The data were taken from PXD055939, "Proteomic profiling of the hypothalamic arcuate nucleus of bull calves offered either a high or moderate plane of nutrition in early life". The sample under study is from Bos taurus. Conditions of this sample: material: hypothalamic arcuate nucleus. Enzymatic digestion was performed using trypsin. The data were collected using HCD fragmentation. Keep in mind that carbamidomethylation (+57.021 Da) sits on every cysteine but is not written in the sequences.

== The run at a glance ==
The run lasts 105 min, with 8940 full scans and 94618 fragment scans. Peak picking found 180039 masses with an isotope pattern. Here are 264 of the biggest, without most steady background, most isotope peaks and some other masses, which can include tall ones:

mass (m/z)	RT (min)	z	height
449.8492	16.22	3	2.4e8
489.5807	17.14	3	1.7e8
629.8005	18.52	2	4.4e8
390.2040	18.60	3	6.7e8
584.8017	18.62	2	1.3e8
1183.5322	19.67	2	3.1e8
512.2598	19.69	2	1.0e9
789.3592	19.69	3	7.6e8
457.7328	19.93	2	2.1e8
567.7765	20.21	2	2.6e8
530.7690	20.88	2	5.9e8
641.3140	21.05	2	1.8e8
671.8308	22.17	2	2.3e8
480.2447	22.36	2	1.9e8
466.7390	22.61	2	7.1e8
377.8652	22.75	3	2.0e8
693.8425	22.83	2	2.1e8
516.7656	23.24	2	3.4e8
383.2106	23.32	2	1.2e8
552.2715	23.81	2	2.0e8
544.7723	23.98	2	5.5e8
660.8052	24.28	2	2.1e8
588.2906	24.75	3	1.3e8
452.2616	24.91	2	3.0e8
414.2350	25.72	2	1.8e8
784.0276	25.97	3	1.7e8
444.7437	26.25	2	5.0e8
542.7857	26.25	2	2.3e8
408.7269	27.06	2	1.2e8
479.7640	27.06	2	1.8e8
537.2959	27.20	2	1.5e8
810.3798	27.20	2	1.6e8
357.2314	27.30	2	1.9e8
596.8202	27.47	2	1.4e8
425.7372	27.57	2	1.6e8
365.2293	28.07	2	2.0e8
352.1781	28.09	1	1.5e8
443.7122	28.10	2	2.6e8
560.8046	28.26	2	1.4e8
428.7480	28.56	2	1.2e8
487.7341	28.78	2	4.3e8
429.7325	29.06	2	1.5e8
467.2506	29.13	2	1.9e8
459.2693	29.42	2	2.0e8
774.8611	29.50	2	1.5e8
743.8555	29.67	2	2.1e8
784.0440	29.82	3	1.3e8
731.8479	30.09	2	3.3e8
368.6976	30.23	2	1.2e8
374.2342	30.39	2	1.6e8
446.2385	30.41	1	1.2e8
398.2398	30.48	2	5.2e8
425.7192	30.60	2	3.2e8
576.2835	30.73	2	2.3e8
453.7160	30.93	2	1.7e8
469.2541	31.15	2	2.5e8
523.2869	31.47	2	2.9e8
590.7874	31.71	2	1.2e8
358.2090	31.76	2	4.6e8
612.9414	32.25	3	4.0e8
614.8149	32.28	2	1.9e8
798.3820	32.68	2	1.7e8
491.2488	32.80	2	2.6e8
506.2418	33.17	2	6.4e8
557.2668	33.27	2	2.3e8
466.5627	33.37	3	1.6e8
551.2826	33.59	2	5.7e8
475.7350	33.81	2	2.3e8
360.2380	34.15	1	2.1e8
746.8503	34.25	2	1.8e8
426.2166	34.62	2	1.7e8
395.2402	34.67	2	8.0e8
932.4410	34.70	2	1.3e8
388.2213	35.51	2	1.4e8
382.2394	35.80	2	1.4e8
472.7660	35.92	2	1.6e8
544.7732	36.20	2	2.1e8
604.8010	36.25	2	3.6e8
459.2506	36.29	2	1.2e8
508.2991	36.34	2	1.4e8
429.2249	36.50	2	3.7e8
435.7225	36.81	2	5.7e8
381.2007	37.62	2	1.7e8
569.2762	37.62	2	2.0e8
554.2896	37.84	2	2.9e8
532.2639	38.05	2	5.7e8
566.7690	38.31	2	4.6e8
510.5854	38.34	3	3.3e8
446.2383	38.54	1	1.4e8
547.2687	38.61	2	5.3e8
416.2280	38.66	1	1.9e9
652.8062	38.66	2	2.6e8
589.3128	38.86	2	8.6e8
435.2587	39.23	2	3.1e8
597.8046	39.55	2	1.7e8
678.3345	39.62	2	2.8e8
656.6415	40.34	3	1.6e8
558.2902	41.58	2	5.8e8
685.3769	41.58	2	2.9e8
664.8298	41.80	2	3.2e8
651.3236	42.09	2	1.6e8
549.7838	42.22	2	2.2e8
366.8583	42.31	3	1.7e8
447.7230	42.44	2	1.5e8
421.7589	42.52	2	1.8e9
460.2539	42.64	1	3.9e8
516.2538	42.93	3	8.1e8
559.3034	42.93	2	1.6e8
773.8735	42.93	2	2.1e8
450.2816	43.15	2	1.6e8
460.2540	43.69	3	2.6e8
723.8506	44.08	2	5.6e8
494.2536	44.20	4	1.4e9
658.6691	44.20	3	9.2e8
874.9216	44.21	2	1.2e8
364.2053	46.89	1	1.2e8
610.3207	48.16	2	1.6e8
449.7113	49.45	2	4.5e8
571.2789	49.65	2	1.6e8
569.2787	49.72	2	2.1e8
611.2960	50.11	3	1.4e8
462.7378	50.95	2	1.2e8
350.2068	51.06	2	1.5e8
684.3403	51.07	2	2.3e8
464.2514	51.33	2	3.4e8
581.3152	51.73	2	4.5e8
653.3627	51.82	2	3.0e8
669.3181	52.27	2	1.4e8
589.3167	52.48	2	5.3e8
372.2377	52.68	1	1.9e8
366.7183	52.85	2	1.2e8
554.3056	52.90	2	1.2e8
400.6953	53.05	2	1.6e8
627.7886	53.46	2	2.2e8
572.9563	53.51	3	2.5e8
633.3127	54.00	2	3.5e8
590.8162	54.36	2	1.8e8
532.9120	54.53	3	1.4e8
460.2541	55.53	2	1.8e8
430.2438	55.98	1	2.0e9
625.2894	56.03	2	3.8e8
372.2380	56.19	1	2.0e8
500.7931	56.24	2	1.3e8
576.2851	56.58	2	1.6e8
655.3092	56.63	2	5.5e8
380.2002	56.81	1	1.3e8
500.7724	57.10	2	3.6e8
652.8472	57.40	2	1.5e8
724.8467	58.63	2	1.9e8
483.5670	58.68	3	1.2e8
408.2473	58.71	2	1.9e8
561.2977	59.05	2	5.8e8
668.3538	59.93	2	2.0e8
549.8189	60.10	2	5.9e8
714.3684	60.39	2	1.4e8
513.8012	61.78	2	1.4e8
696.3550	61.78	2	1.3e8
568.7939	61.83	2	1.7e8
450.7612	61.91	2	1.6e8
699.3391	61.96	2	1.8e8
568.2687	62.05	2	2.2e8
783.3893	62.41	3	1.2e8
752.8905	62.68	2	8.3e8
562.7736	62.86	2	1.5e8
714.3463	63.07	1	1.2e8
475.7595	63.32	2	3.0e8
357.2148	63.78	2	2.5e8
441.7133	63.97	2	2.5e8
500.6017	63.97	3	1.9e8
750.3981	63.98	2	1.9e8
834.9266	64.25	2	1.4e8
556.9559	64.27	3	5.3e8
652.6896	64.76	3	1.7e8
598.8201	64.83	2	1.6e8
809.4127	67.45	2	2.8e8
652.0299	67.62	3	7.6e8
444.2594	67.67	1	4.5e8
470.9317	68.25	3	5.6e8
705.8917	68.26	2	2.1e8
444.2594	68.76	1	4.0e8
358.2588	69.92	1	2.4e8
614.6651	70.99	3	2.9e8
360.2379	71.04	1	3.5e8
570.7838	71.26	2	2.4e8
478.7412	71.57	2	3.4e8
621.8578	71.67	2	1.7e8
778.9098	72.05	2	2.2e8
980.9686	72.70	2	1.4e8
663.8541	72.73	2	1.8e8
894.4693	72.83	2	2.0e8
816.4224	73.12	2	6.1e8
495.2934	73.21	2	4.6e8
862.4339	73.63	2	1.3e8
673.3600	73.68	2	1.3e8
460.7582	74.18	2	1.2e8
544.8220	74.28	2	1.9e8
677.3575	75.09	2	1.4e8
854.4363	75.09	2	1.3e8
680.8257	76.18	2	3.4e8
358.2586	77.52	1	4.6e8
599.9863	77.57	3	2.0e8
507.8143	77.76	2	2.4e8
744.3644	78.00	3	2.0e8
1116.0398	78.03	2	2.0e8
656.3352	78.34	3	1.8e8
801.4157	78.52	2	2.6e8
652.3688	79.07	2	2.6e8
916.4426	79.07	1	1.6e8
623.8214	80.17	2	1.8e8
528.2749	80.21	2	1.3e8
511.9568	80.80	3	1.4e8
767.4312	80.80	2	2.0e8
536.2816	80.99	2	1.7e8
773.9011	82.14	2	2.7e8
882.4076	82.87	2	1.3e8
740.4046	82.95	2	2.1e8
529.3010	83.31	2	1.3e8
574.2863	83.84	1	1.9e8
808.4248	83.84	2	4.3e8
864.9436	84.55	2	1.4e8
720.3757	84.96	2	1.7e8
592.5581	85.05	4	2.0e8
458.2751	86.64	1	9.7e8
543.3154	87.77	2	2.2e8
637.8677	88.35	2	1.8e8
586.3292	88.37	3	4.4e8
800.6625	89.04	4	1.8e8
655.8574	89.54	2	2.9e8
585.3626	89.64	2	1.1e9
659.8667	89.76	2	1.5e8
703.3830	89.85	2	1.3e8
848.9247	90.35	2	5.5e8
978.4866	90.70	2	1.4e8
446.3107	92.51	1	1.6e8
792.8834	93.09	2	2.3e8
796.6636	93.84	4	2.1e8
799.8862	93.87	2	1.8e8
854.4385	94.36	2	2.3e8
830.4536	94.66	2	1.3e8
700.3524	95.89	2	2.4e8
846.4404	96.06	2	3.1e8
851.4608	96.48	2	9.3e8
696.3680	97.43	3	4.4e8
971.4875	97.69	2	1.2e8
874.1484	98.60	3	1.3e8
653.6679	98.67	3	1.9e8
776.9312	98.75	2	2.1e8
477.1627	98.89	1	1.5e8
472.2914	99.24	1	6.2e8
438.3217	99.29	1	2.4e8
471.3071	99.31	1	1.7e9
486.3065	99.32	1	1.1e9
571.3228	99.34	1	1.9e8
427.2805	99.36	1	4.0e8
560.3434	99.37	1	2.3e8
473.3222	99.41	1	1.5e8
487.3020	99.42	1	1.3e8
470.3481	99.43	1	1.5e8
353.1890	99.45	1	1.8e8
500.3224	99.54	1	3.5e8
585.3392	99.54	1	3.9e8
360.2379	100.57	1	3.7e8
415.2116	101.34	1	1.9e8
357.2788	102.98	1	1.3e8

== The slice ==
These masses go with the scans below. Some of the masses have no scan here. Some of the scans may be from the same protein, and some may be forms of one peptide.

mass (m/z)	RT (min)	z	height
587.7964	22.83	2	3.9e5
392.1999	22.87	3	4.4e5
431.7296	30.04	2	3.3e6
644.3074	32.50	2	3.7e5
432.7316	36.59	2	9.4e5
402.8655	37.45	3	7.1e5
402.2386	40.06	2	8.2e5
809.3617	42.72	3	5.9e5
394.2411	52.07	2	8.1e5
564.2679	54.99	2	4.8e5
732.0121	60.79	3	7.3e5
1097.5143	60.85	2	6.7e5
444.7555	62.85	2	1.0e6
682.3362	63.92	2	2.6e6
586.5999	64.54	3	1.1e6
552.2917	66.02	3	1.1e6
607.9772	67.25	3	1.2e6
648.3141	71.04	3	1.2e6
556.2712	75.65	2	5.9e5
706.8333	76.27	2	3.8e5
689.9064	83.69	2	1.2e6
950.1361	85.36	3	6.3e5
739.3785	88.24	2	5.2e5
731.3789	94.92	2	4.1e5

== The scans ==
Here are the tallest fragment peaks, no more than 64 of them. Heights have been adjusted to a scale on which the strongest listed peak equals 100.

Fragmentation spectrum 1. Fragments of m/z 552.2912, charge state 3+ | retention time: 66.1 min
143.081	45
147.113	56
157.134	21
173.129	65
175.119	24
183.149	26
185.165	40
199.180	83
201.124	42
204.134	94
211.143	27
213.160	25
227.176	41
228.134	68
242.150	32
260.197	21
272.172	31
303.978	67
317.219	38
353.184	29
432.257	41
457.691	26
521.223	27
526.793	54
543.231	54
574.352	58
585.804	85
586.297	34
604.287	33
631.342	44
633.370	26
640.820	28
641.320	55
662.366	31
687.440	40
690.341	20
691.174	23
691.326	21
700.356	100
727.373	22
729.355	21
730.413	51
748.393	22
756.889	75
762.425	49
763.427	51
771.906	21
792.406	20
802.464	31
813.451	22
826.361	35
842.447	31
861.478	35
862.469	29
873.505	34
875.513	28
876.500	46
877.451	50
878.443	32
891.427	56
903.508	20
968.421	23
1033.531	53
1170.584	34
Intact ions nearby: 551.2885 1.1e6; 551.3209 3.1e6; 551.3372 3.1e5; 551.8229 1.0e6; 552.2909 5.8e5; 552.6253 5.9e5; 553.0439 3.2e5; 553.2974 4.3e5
Call: AAITQHCADLGSLLGK
Confidence in the match: 0.99
Runners-up: none in contention
Protein: Phospholipid-transporting ATPase IB (ATP8A2, C7EXK4)
Fragment matches: 147.113 = y_1 +K, 204.134 = y_2 +G, 317.219 = y_3 +L, 574.352 = y_6 +GSL, 687.440 = y_7 +L, 802.464 = y_8 +D, 873.505 = y_9 +A, 1033.531 = y_10 +C, 1170.584 = y_11 +H, 585.804 = y_11 2+, 700.356 = y_13 2+ +TQ, 756.889 = y_14 2+ +I, 792.406 = y_15 2+ +A, 143.081 = b_2 +AA, 968.421 = b_9, 640.820 = y_12-H2O 2+, 641.320 = y_12-NH3 2+, 748.393 = y_14-NH3 2+, 604.287 = b_12-H2O 2+

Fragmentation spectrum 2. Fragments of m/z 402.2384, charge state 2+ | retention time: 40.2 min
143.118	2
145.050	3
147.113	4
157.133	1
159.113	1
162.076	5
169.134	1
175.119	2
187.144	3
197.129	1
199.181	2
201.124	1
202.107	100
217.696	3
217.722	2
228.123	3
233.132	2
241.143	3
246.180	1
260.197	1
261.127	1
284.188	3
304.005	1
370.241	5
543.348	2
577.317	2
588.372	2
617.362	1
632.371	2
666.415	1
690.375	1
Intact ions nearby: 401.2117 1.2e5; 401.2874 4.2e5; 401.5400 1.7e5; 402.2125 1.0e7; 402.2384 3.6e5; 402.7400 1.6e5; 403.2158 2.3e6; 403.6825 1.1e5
Call: M(+15.99)LSPLVK
Confidence in the match: 0.90
Runners-up: none in contention
Protein: Phosphopantothenate--cysteine ligase (PPCS, A0A3S5ZP75)
Fragment matches: 147.113 = y_1 +K, 246.180 = y_2 +V, 543.348 = y_5 +SPL, 261.127 = b_2 +M(+15.99)L, 197.129 = b_2-CH4SO, 233.132 = a_2, 370.241 = p-CH4SO 2+

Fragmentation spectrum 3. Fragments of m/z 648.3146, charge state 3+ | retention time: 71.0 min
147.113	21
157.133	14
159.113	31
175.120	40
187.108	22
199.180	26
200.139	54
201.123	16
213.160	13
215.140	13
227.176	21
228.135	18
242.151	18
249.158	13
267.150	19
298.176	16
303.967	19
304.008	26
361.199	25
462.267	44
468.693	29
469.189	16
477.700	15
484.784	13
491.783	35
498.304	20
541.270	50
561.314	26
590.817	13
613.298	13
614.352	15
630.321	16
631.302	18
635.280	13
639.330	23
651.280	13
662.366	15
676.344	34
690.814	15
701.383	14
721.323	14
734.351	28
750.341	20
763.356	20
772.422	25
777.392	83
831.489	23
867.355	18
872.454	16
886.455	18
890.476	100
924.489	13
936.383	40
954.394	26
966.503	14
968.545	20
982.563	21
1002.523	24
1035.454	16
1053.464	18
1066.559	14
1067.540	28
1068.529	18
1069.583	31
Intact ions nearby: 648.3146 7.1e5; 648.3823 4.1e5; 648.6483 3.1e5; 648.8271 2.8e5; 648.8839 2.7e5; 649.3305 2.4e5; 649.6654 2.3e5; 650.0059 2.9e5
Call: SVEHNDGQSVLTDSLWR
Confidence in the match: 0.99
Runners-up: none in contention
Protein: Sorting nexin-4 (SNX4, A1A4L0)
Fragment matches: 175.120 = y_1 +R, 361.199 = y_2 +W, 561.314 = y_4 +SL, 676.344 = y_5 +D, 777.392 = y_6 +T, 890.476 = y_7 +L, 187.108 = b_2 +SV, 867.355 = b_8, 954.394 = b_9 +S, 477.700 = b_9 2+, 1053.464 = b_10 +V, 936.383 = b_9-H2O, 468.693 = b_9-H2O 2+, 469.189 = b_9-NH3 2+, 1035.454 = b_10-H2O, 159.113 = a_2

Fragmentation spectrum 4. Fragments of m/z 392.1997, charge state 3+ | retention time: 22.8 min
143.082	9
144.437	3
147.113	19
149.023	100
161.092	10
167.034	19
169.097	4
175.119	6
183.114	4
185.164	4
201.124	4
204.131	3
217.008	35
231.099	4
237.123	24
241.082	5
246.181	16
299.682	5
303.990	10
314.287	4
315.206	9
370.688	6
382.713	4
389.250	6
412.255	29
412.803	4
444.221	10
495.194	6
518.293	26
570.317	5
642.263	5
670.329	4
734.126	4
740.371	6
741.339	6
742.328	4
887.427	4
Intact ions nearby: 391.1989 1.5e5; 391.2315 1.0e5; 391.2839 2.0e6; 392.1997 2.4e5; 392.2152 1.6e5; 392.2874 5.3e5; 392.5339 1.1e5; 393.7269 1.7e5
Call: STVFHQNDVK
Confidence in the match: 0.90
Runners-up: none in contention
Protein: Transmembrane protein 70, mitochondrial (TMEM70, A6H773)
Fragment matches: 147.113 = y_1 +K, 246.181 = y_2 +V, 740.371 = y_6, 370.688 = y_6 2+, 444.221 = y_7 2+ +F, 161.092 = a_2

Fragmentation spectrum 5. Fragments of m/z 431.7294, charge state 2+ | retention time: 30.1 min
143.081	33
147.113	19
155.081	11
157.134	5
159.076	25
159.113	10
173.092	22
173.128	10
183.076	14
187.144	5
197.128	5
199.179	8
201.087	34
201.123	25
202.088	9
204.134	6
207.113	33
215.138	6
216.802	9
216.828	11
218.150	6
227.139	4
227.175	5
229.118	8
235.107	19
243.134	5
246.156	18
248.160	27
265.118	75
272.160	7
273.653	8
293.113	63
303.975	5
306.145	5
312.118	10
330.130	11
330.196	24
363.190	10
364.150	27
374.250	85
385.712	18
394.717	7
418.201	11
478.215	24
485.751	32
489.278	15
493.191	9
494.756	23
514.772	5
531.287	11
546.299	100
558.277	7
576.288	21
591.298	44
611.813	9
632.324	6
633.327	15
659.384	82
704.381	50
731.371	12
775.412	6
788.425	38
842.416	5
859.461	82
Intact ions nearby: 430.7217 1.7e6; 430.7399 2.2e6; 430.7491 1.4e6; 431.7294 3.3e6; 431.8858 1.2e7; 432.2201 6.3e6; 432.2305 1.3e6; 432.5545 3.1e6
Call: SALLDDTK
Confidence in the match: 0.99
Runners-up: none in contention
Protein: Glutaredoxin-related protein 5, mitochondrial (GLRX5, A6QLZ6)
Fragment matches: 147.113 = y_1 +K, 248.160 = y_2 +T, 363.190 = y_3 +D, 478.215 = y_4 +D, 591.298 = y_5 +L, 704.381 = y_6 +L, 775.412 = y_7 +A, 159.076 = b_2 +SA, 272.160 = b_3 +L
Looks chimeric with: AAYEAELGDARK (3+, m/z 431.89): 143.081 = b_2, 306.145 = b_3, 374.250 = y_3, 489.278 = y_4, 546.299 = y_5, 659.384 = y_6, 788.425 = y_7, 859.461 = y_8

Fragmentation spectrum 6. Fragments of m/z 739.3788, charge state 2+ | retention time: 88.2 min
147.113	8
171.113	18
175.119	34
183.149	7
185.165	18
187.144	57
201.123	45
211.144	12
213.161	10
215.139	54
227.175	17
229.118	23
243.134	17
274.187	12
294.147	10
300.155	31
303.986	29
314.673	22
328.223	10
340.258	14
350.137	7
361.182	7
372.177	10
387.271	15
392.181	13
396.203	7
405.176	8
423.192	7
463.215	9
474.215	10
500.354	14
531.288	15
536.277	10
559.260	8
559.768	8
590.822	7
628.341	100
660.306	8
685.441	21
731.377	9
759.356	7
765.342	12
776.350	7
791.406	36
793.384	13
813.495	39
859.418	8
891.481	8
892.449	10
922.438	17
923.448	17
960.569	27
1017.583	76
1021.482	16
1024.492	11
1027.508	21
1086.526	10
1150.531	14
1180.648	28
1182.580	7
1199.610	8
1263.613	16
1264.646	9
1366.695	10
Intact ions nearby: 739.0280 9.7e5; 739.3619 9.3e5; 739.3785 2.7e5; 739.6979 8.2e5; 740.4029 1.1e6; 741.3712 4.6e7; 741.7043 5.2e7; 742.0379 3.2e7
Call: TLLEEVQELEM(+15.99)K
Confidence in the match: 0.99
Runners-up: none in contention
Protein: Phospholipid-transporting ATPase IB (ATP8A2, C7EXK4)
Fragment matches: 147.113 = y_1 +K, 294.147 = y_2 +M(+15.99), 423.192 = y_3 +E, 536.277 = y_4 +L, 793.384 = y_6 +QE, 892.449 = y_7 +V, 1021.482 = y_8 +E, 1150.531 = y_9 +E, 1263.613 = y_10 +L, 215.139 = b_2 +TL, 328.223 = b_3 +L, 405.176 = y_3-H2O, 776.350 = y_6-NH3, 1086.526 = y_9-CH4SO, 1199.610 = y_10-CH4SO, 187.144 = a_2, 372.177 = internal LEE
Looks chimeric with: DLYANTVLSGGTTMYPGIADR (3+, m/z 739.03): 175.119 = y_1, 229.118 = b_2, 361.182 = y_3, 392.181 = b_3, 463.215 = b_4, 531.288 = y_5, 628.341 = y_6, 791.406 = y_7

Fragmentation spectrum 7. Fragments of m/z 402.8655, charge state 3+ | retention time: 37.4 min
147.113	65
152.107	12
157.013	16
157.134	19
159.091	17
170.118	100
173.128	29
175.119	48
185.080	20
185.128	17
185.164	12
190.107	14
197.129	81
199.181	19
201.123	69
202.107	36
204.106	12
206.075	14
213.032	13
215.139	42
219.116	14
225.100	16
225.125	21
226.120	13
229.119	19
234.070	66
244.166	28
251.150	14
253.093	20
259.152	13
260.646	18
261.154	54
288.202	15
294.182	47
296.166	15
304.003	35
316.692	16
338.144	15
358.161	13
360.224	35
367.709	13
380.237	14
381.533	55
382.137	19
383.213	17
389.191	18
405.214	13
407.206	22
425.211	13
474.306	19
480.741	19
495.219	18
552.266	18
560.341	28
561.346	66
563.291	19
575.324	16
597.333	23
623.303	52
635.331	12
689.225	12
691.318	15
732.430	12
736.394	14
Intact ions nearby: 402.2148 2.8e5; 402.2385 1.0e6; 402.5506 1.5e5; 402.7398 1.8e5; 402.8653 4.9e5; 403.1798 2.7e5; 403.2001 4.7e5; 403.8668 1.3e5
Call: M(+15.99)VSHLAEEFK
Confidence in the match: 0.90
Runners-up: none in contention
Protein: Heat shock-related 70 kDa protein 2 (HSPA2, P34933)
Fragment matches: 147.113 = y_1 +K, 294.182 = y_2 +F, 552.266 = y_4 +EE, 623.303 = y_5 +A, 736.394 = y_6 +L, 480.741 = y_8 2+ +SH, 405.214 = y_3-H2O, 407.206 = b_4-CH4SO, 219.116 = a_2, 381.533 = p-CH4SO 3+

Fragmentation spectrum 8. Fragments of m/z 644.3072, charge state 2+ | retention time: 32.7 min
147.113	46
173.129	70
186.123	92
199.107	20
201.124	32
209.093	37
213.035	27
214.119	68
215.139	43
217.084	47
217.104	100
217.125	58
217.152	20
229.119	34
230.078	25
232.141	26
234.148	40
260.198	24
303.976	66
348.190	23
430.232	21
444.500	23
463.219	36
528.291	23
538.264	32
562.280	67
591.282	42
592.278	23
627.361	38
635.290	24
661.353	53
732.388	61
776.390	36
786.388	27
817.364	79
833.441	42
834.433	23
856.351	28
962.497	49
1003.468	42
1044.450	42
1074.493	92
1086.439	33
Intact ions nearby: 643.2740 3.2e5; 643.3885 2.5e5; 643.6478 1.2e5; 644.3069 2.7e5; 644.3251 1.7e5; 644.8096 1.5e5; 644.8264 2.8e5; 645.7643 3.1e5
Call: NVASVGFHEDGR
Confidence in the match: 0.90
Runners-up: none in contention
Protein: Target of rapamycin complex subunit LST8 (MLST8, Q17QU5)
Fragment matches: 232.141 = y_2 +GR, 817.364 = y_7, 1003.468 = y_9 +SV, 1074.493 = y_10 +A, 214.119 = b_2 +NV, 186.123 = a_2

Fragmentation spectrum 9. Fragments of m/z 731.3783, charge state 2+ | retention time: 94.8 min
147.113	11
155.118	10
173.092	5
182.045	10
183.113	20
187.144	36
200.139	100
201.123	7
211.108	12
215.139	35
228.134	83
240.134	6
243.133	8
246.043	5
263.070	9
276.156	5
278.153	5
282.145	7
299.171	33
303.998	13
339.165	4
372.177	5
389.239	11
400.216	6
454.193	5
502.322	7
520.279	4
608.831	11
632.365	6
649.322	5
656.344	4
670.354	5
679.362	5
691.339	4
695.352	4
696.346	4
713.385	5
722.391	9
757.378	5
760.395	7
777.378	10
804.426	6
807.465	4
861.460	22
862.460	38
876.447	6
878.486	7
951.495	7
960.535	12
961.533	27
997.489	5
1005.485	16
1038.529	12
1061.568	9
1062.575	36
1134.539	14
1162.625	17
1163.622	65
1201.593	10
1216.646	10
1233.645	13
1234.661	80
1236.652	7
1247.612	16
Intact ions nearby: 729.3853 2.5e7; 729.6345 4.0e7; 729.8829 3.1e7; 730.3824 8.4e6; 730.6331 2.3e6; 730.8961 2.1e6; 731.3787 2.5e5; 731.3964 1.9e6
Against scan 6, this peptide measures about 16.00 Da lighter. Recurring here: scan 6's b_2 and y_1. Moved by the same mass: scan 6's y_2 to 278.153, y_4 to 520.279, y_6 to 777.378, y_7 to 876.447, y_8 to 1005.485.
Call: TLLEEVQELEMK
Confidence in the match: 0.99
Runners-up: none in contention
Protein: Phospholipid-transporting ATPase IB (ATP8A2, C7EXK4)
Fragment matches: 147.113 = y_1 +K, 278.153 = y_2 +M, 520.279 = y_4 +LE, 649.322 = y_5 +E, 777.378 = y_6 +Q, 876.447 = y_7 +V, 1005.485 = y_8 +E, 1134.539 = y_9 +E, 1247.612 = y_10 +L, 215.139 = b_2 +TL, 1038.529 = b_9-NH3, 187.144 = a_2
Looks chimeric with: NLATTVTEEILEK (2+, m/z 730.90): 228.134 = b_2, 276.156 = y_2, 299.171 = b_3, 389.239 = y_3, 400.216 = b_4, 502.322 = y_4, 861.460 = y_7, 1061.568 = y_9, 1162.625 = y_10

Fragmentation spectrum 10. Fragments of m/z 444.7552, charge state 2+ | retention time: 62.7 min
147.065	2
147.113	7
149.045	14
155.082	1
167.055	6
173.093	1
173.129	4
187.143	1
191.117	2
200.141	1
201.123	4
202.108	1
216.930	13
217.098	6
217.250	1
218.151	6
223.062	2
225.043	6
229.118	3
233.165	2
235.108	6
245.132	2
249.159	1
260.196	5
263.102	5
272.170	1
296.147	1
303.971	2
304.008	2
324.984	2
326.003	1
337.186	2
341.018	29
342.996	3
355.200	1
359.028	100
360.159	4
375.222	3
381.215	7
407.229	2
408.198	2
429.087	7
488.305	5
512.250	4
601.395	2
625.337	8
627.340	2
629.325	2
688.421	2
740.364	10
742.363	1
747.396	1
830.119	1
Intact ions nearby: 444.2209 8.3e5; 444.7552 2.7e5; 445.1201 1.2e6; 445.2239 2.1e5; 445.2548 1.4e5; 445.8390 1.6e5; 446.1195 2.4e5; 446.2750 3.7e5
Call: EASLLDLK
Confidence in the match: 0.90
Runners-up: none in contention
Protein: ELKS/RAB6-interacting/CAST family member 1 (ERC1, A0A3Q1NKD1)
Fragment matches: 147.113 = y_1 +K, 260.196 = y_2 +L, 375.222 = y_3 +D, 488.305 = y_4 +L, 601.395 = y_5 +L, 688.421 = y_6 +S, 173.093 = a_2

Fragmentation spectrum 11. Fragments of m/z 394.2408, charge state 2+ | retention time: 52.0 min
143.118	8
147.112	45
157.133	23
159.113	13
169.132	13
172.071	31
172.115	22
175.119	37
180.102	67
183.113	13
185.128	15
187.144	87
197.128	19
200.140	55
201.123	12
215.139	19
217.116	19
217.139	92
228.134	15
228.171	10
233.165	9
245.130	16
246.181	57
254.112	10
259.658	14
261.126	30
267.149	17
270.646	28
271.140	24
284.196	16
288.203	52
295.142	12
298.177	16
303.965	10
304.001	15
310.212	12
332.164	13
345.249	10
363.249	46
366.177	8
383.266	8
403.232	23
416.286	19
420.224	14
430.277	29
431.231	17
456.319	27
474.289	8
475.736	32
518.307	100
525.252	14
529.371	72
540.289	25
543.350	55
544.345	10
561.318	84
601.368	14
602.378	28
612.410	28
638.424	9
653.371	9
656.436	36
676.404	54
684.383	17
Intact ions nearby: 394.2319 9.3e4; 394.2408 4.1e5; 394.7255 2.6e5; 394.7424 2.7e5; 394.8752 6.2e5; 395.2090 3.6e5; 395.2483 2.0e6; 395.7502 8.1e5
Against scan 2, this peptide measures about 16.00 Da lighter. Recurring here: scan 2's y_1, y_2 and y_5. Moved by the same mass: that scan's b_2 to 245.130.
Call: MLSPLVK
Confidence in the match: 0.95
Runners-up: none in contention
Protein: Phosphopantothenate--cysteine ligase (PPCS, A0A3S5ZP75)
Fragment matches: 147.112 = y_1 +K, 246.181 = y_2 +V, 456.319 = y_4 +PL, 543.350 = y_5 +S, 656.436 = y_6 +L, 245.130 = b_2 +ML, 332.164 = b_3 +S, 228.171 = y_2-H2O, 638.424 = y_6-H2O, 217.139 = a_2

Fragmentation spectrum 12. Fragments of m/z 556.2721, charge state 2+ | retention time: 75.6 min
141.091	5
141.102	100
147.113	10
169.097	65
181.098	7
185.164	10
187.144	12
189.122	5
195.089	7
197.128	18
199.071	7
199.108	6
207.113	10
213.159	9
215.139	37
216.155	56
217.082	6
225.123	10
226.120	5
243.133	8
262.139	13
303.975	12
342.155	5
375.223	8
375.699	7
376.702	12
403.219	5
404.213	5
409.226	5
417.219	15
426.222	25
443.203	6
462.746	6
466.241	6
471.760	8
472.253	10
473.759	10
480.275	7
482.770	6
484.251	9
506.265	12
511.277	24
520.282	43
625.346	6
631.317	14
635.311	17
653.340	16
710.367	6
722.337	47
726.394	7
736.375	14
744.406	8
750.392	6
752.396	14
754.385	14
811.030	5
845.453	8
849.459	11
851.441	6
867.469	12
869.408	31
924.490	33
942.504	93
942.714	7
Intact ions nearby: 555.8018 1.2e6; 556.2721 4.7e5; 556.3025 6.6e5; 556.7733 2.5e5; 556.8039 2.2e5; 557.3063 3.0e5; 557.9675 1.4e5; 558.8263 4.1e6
Call: ELFSEMLDK
Confidence in the match: 0.99
Runners-up: none in contention
Protein: Intraflagellar transport protein 27 homolog (IFT27, Q0VCN3)
Fragment matches: 147.113 = y_1 +K, 262.139 = y_2 +D, 375.223 = y_3 +L, 506.265 = y_4 +M, 635.311 = y_5 +E, 722.337 = y_6 +S, 869.408 = y_7 +F, 243.133 = b_2 +EL, 225.123 = b_2-H2O, 215.139 = a_2

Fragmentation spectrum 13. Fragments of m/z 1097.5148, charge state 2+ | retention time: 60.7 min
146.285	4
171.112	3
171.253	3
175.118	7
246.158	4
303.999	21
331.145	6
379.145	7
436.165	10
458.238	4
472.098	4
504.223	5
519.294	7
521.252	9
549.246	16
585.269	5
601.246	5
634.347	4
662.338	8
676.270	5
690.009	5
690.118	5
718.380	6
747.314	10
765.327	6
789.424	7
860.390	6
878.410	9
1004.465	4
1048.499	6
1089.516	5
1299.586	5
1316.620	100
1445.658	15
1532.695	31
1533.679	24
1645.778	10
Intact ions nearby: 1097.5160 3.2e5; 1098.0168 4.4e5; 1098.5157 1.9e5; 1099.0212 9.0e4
Call: IGCFALSEPGNGSDAGAAATTAR
Confidence in the match: 0.99
Runners-up: none in contention
Protein: Short-chain specific acyl-CoA dehydrogenase, mitochondrial (ACADS, Q3ZBF6)
Fragment matches: 175.118 = y_1 +R, 246.158 = y_2 +A, 519.294 = y_5 +ATT, 718.380 = y_8 +GAA, 789.424 = y_9 +A, 1048.499 = y_12 +GSD, 1316.620 = y_15 +PGN, 1445.658 = y_16 +E, 1532.695 = y_17 +S, 1645.778 = y_18 +L, 171.112 = b_2 +IG, 331.145 = b_3 +C, 549.246 = b_5 +FA, 662.338 = b_6 +L, 878.410 = b_8 +SE, 1533.679 = b_16, 1299.586 = y_15-NH3, 860.390 = b_8-H2O, 521.252 = a_5, 379.145 = internal CFA, 436.165 = internal GCFA

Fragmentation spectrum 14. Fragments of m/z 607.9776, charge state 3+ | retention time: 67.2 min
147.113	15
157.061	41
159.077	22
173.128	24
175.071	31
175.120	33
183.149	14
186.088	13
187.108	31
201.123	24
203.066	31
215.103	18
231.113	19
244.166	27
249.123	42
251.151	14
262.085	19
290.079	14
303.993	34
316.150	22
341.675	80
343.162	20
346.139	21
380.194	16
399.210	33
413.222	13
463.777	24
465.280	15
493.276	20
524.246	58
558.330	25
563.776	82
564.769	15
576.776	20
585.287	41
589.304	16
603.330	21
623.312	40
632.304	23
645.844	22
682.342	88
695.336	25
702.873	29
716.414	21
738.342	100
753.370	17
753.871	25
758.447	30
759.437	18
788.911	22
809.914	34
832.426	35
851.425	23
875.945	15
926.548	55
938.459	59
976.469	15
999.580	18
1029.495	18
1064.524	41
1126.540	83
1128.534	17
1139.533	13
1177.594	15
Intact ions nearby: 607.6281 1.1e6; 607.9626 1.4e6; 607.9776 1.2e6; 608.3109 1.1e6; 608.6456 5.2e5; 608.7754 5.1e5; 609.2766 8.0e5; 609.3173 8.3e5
Call: ASSTANLIFEDCRIPK
Confidence in the match: 0.99
Runners-up: none in contention
Protein: a variant or close relative of Short-chain specific acyl-CoA dehydrogenase, mitochondrial (ACADS, Q3ZBF6)
Fragment matches: 147.113 = y_1 +K, 244.166 = y_2 +P, 1064.524 = y_8, 1177.594 = y_9 +I, 589.304 = y_9 2+, 645.844 = y_10 2+ +L, 702.873 = y_11 2+ +N, 788.911 = y_13 2+ +TA, 832.426 = y_14 2+ +S, 875.945 = y_15 2+ +S, 159.077 = b_2 +AS, 524.246 = y_8-NH3 2+
Looks chimeric with: EFSIDVGYER (2+, m/z 607.79): 175.120 = y_1, 623.312 = y_5, 738.342 = y_6, 851.425 = y_7, 938.459 = y_8

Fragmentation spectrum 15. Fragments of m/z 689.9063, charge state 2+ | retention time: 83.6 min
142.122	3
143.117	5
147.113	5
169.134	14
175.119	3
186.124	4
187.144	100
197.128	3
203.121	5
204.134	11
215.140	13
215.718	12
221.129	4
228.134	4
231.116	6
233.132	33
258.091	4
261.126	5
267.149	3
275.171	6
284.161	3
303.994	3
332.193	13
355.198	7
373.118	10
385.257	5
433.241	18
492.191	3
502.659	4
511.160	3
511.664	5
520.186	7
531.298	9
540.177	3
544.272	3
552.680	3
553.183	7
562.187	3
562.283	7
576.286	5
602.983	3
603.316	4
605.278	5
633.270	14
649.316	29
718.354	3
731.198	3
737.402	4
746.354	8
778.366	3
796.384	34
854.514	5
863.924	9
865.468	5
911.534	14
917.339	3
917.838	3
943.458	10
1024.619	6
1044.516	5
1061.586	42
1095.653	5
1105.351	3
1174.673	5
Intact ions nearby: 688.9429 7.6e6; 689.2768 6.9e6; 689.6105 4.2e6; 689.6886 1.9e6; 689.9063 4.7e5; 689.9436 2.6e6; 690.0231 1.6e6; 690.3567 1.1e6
Call: SPVALGPDQILLR
Confidence in the match: 0.90
Runners-up: none in contention
Protein: Phospholipid-transporting ATPase IB (ATP8A2, C7EXK4)
Fragment matches: 175.119 = y_1 +R, 854.514 = y_7, 911.534 = y_8 +G, 1024.619 = y_9 +L, 1095.653 = y_10 +A, 284.161 = b_3 +SPV, 355.198 = b_4 +A
Looks chimeric with: M(+15.99)IPCDFLIPVQSQHPIR (3+, m/z 689.69): 261.126 = b_2, 385.257 = y_3, 737.402 = y_6, 865.468 = y_7, 1061.586 = y_9, 1174.673 = y_10

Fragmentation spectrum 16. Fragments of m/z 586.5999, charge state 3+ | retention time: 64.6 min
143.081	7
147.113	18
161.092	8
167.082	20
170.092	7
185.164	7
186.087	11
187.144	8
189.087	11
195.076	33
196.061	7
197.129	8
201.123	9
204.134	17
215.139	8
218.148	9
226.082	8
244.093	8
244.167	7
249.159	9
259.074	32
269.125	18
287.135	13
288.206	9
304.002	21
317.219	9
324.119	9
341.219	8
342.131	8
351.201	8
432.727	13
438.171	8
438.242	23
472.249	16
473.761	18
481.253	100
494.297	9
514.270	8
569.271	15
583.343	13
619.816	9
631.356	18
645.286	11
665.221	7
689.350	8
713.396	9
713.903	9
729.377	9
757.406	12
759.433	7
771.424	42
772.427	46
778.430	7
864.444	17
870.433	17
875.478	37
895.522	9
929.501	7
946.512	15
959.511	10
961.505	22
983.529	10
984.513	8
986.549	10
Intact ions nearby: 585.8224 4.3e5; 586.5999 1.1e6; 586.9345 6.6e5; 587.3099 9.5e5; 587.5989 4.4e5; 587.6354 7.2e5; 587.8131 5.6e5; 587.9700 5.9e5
Call: EM(+15.99)ENYEAPFHYLAK
Confidence in the match: 0.99
Runners-up: none in contention
Protein: Intraflagellar transport protein 27 homolog (IFT27, Q0VCN3)
Fragment matches: 147.113 = y_1 +K, 218.148 = y_2 +A, 494.297 = y_4 +YL, 631.356 = y_5 +H, 778.430 = y_6 +F, 875.478 = y_7 +P, 438.242 = y_7 2+, 946.512 = y_8 +A, 473.761 = y_8 2+, 619.816 = y_10 2+ +YE, 201.123 = y_2-NH3, 259.074 = b_2-H2O, 342.131 = b_3-CH4SO, 665.221 = b_5-H2O

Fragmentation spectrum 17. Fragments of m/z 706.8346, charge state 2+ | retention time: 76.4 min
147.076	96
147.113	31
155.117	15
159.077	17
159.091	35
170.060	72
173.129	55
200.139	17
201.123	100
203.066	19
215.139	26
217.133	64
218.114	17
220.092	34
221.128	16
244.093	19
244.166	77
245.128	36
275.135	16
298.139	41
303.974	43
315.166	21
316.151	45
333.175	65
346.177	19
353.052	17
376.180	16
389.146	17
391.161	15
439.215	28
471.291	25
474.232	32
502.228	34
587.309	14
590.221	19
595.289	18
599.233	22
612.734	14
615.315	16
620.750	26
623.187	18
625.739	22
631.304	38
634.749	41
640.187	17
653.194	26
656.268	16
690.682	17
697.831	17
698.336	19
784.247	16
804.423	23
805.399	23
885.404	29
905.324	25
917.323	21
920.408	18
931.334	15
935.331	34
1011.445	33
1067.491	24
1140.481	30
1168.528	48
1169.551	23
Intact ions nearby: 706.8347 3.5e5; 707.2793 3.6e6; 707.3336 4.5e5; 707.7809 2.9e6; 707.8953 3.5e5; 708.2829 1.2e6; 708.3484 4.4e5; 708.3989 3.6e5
Call: PFTFDLEEASEK
Confidence in the match: 0.60
Runners-up: none in contention
Protein: Transmembrane protein 70, mitochondrial (TMEM70, A6H773), if the peptide is right
Fragment matches: 147.113 = y_1 +K, 805.399 = y_7, 920.408 = y_8 +D, 1067.491 = y_9 +F, 1168.528 = y_10 +T, 245.128 = b_2 +PF, 346.177 = b_3 +T, 217.133 = a_2, 697.831 = p-H2O 2+, 698.336 = p-H2O 2+ iso1

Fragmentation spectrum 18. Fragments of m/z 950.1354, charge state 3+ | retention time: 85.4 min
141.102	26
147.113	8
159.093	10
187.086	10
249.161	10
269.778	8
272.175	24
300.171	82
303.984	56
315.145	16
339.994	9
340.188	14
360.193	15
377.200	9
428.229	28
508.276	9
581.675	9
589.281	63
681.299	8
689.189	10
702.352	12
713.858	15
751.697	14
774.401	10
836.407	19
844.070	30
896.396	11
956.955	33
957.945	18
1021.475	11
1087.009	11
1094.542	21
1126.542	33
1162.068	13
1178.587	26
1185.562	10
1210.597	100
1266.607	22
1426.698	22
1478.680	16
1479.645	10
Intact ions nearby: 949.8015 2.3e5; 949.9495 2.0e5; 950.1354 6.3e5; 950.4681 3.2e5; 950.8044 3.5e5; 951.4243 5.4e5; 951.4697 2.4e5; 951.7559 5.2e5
Call: LWQPAPLEPLSHPDAGLESM(+15.99)VGEETK at M+1
Confidence in the match: 0.90
Runners-up: none in contention
Protein: Sorting nexin-4 (SNX4, A1A4L0)
Fragment matches: 147.113 = y_1 +K, 377.200 = y_3 +ET, 896.396 = y_8, 1266.607 = y_12, 1478.680 = y_14 +PD, 956.955 = y_18 2+, 1021.475 = y_19 2+ +E, 1126.542 = y_21 2+ +PL, 1162.068 = y_22 2+ +A, 1210.597 = y_23 2+ +P, 300.171 = b_2 +LW, 428.229 = b_3 +Q, 589.281 = y_11-H2O 2+, 1094.542 = y_21-CH4SO 2+, 1178.587 = y_23-CH4SO 2+, 272.175 = a_2, 315.145 = internal WQ, 340.188 = internal PLE, 508.276 = internal PAPLE, 159.093 = W immonium

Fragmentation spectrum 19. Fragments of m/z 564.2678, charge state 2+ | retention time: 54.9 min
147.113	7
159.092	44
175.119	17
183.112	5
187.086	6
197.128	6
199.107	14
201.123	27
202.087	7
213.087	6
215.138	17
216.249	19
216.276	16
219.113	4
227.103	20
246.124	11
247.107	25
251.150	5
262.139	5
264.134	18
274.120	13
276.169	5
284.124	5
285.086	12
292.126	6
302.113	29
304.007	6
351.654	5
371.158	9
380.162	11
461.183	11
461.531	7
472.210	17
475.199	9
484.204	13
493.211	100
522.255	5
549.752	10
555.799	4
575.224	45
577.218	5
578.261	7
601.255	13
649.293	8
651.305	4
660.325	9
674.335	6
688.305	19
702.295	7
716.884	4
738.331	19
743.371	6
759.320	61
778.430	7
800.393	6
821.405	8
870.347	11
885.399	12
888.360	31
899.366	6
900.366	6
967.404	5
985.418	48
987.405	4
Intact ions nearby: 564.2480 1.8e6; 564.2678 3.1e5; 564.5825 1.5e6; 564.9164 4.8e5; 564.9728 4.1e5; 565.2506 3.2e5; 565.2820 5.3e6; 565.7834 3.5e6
Relative to scan 12, this peptide measures about 15.99 Da heavier. Shared peaks include that scan's y_1 and y_2. Shifted by that mass: that scan's y_4 to 522.255, y_5 to 651.305, y_6 to 738.331, y_7 to 885.399.
Call: ELFSEM(+15.99)LDK
Confidence in the match: 0.90
Runners-up: none in contention
Protein: Intraflagellar transport protein 27 homolog (IFT27, Q0VCN3)
Fragment matches: 147.113 = y_1 +K, 262.139 = y_2 +D, 522.255 = y_4 +M(+15.99)L, 651.305 = y_5 +E, 738.331 = y_6 +S, 885.399 = y_7 +F, 674.335 = y_6-CH4SO, 821.405 = y_7-CH4SO, 215.138 = a_2
Looks chimeric with: QYWDIPEGTECHR (3+, m/z 564.25): 175.119 = y_1, 292.126 = b_2, 472.210 = y_3, 702.295 = y_5, 759.320 = y_6, 888.360 = y_7, 985.418 = y_8

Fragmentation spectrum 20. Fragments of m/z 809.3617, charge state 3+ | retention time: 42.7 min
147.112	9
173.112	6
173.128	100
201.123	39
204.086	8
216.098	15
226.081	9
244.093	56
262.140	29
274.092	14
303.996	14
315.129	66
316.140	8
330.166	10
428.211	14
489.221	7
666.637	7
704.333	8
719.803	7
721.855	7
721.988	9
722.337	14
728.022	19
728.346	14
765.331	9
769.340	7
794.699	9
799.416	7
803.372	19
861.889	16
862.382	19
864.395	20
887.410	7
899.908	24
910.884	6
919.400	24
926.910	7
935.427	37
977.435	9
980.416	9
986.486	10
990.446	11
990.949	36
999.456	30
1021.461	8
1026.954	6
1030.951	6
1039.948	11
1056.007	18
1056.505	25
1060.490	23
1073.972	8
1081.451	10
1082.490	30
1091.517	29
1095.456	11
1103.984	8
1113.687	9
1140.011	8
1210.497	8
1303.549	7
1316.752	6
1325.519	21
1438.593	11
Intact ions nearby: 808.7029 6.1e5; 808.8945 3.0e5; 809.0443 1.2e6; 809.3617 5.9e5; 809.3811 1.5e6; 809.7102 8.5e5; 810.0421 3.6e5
Call: no peptide assigned

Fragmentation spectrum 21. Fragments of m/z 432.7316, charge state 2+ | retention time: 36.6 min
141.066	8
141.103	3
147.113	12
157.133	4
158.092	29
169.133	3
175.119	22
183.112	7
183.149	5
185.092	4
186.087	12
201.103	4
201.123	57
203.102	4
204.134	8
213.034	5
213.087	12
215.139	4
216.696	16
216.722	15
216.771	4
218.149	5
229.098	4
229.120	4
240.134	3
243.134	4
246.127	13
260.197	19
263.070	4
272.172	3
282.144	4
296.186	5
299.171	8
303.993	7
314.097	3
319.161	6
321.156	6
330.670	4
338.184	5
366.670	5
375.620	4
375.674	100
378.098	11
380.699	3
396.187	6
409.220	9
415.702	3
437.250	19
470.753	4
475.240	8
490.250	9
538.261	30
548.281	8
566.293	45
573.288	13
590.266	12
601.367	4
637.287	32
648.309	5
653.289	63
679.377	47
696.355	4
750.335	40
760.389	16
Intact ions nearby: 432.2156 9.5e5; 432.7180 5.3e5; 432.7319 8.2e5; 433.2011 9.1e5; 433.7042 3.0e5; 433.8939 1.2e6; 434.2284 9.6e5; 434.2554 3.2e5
Call: NALEVYR
Confidence in the match: 0.99
Runners-up: none in contention
Protein: Phosphopantothenate--cysteine ligase (PPCS, A0A3S5ZP75)
Fragment matches: 175.119 = y_1 +R, 338.184 = y_2 +Y, 437.250 = y_3 +V, 566.293 = y_4 +E, 679.377 = y_5 +L, 186.087 = b_2 +NA, 299.171 = b_3 +L, 321.156 = y_2-NH3, 548.281 = y_4-H2O, 282.144 = b_3-NH3, 158.092 = a_2

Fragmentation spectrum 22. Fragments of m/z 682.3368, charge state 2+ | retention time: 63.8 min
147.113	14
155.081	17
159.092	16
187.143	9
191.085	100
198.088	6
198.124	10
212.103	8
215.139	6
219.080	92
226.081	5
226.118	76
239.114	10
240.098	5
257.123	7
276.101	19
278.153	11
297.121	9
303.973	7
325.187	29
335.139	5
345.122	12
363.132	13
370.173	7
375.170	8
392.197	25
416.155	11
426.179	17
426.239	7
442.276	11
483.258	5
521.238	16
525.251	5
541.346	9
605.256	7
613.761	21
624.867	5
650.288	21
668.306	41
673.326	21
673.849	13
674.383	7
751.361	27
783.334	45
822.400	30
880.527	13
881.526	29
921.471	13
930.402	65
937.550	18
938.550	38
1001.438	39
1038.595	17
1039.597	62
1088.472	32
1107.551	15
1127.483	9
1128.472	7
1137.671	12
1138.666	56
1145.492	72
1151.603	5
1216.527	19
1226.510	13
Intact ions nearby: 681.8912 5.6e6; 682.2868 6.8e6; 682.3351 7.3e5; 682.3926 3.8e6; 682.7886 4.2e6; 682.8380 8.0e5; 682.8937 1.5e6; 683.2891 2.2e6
Call: QQWVAPFTSGDK
Confidence in the match: 0.90
Runners-up: none in contention
Protein: Short-chain specific acyl-CoA dehydrogenase, mitochondrial (ACADS, Q3ZBF6)
Fragment matches: 147.113 = y_1 +K, 751.361 = y_7, 822.400 = y_8 +A, 921.471 = y_9 +V, 1107.551 = y_10 +W, 257.123 = b_2 +QQ, 239.114 = b_2-H2O, 240.098 = b_2-NH3, 426.179 = b_3-NH3, 525.251 = b_4-NH3, 673.326 = p-H2O 2+, 159.092 = W immonium
Looks chimeric with: M(+15.99)AGSAFDFENMK (2+, m/z 682.29): 219.080 = b_2, 276.101 = b_3, 278.153 = y_2, 363.132 = b_4, 392.197 = y_3, 521.238 = y_4, 668.306 = y_5, 783.334 = y_6, 930.402 = y_7, 1001.438 = y_8, 1088.472 = y_9, 1145.492 = y_10, 1216.527 = y_11

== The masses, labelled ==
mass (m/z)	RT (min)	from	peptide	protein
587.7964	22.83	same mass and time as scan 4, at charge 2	STVFHQNDVK	TMEM70
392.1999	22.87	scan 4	STVFHQNDVK	TMEM70
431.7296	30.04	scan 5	SALLDDTK	GLRX5
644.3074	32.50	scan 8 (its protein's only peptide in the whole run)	NVASVGFHEDGR	MLST8 (rests on one peptide)
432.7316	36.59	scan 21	NALEVYR	PPCS
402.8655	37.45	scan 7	M(+15.99)VSHLAEEFK	HSPA2
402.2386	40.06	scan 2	M(+15.99)LSPLVK	PPCS
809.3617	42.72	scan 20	no label	-
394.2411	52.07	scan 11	MLSPLVK	PPCS
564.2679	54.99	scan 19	ELFSEM(+15.99)LDK	IFT27
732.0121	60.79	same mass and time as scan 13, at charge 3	IGCFALSEPGNGSDAGAAATTAR	ACADS
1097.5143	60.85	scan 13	IGCFALSEPGNGSDAGAAATTAR	ACADS
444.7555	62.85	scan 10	EASLLDLK	ERC1
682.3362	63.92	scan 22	QQWVAPFTSGDK	ACADS
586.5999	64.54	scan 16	EM(+15.99)ENYEAPFHYLAK	IFT27
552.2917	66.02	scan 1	AAITQHCADLGSLLGK	ATP8A2
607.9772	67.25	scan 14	ASSTANLIFEDCRIPK	a variant or close relative of ACADS
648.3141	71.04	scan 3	SVEHNDGQSVLTDSLWR	SNX4
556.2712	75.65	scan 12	ELFSEMLDK	IFT27
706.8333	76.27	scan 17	PFTFDLEEASEK (uncertain)	TMEM70, if the peptide is right
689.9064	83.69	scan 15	SPVALGPDQILLR	ATP8A2
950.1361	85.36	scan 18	LWQPAPLEPLSHPDAGLESM(+15.99)VGEETK at M+1	SNX4
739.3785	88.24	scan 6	TLLEEVQELEM(+15.99)K	ATP8A2
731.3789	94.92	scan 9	TLLEEVQELEMK	ATP8A2

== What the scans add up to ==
- Scans 1, 6, 9 and 15: 3 peptides of Phospholipid-transporting ATPase IB (ATP8A2, C7EXK4). These scans cover residues 220-232, 701-716 and 1059-1070 of its 1148 residues.
- Scans 2, 11 and 21: 2 peptides of Phosphopantothenate--cysteine ligase (PPCS, A0A3S5ZP75). These scans cover residues 213-219 and 245-251 of its 311 residues.
- Scans 3 and 18: 2 peptides of Sorting nexin-4 (SNX4, A1A4L0). These scans cover residues 11-36 and 89-105 of its 450 residues.
- Scans 12, 16 and 19: 2 peptides of Intraflagellar transport protein 27 homolog (IFT27, Q0VCN3). These scans cover residues 69-77 and 156-169 of its 186 residues.
- Scans 13, 14 and 22: 3 peptides of Short-chain specific acyl-CoA dehydrogenase, mitochondrial (ACADS, Q3ZBF6) or of its close relatives.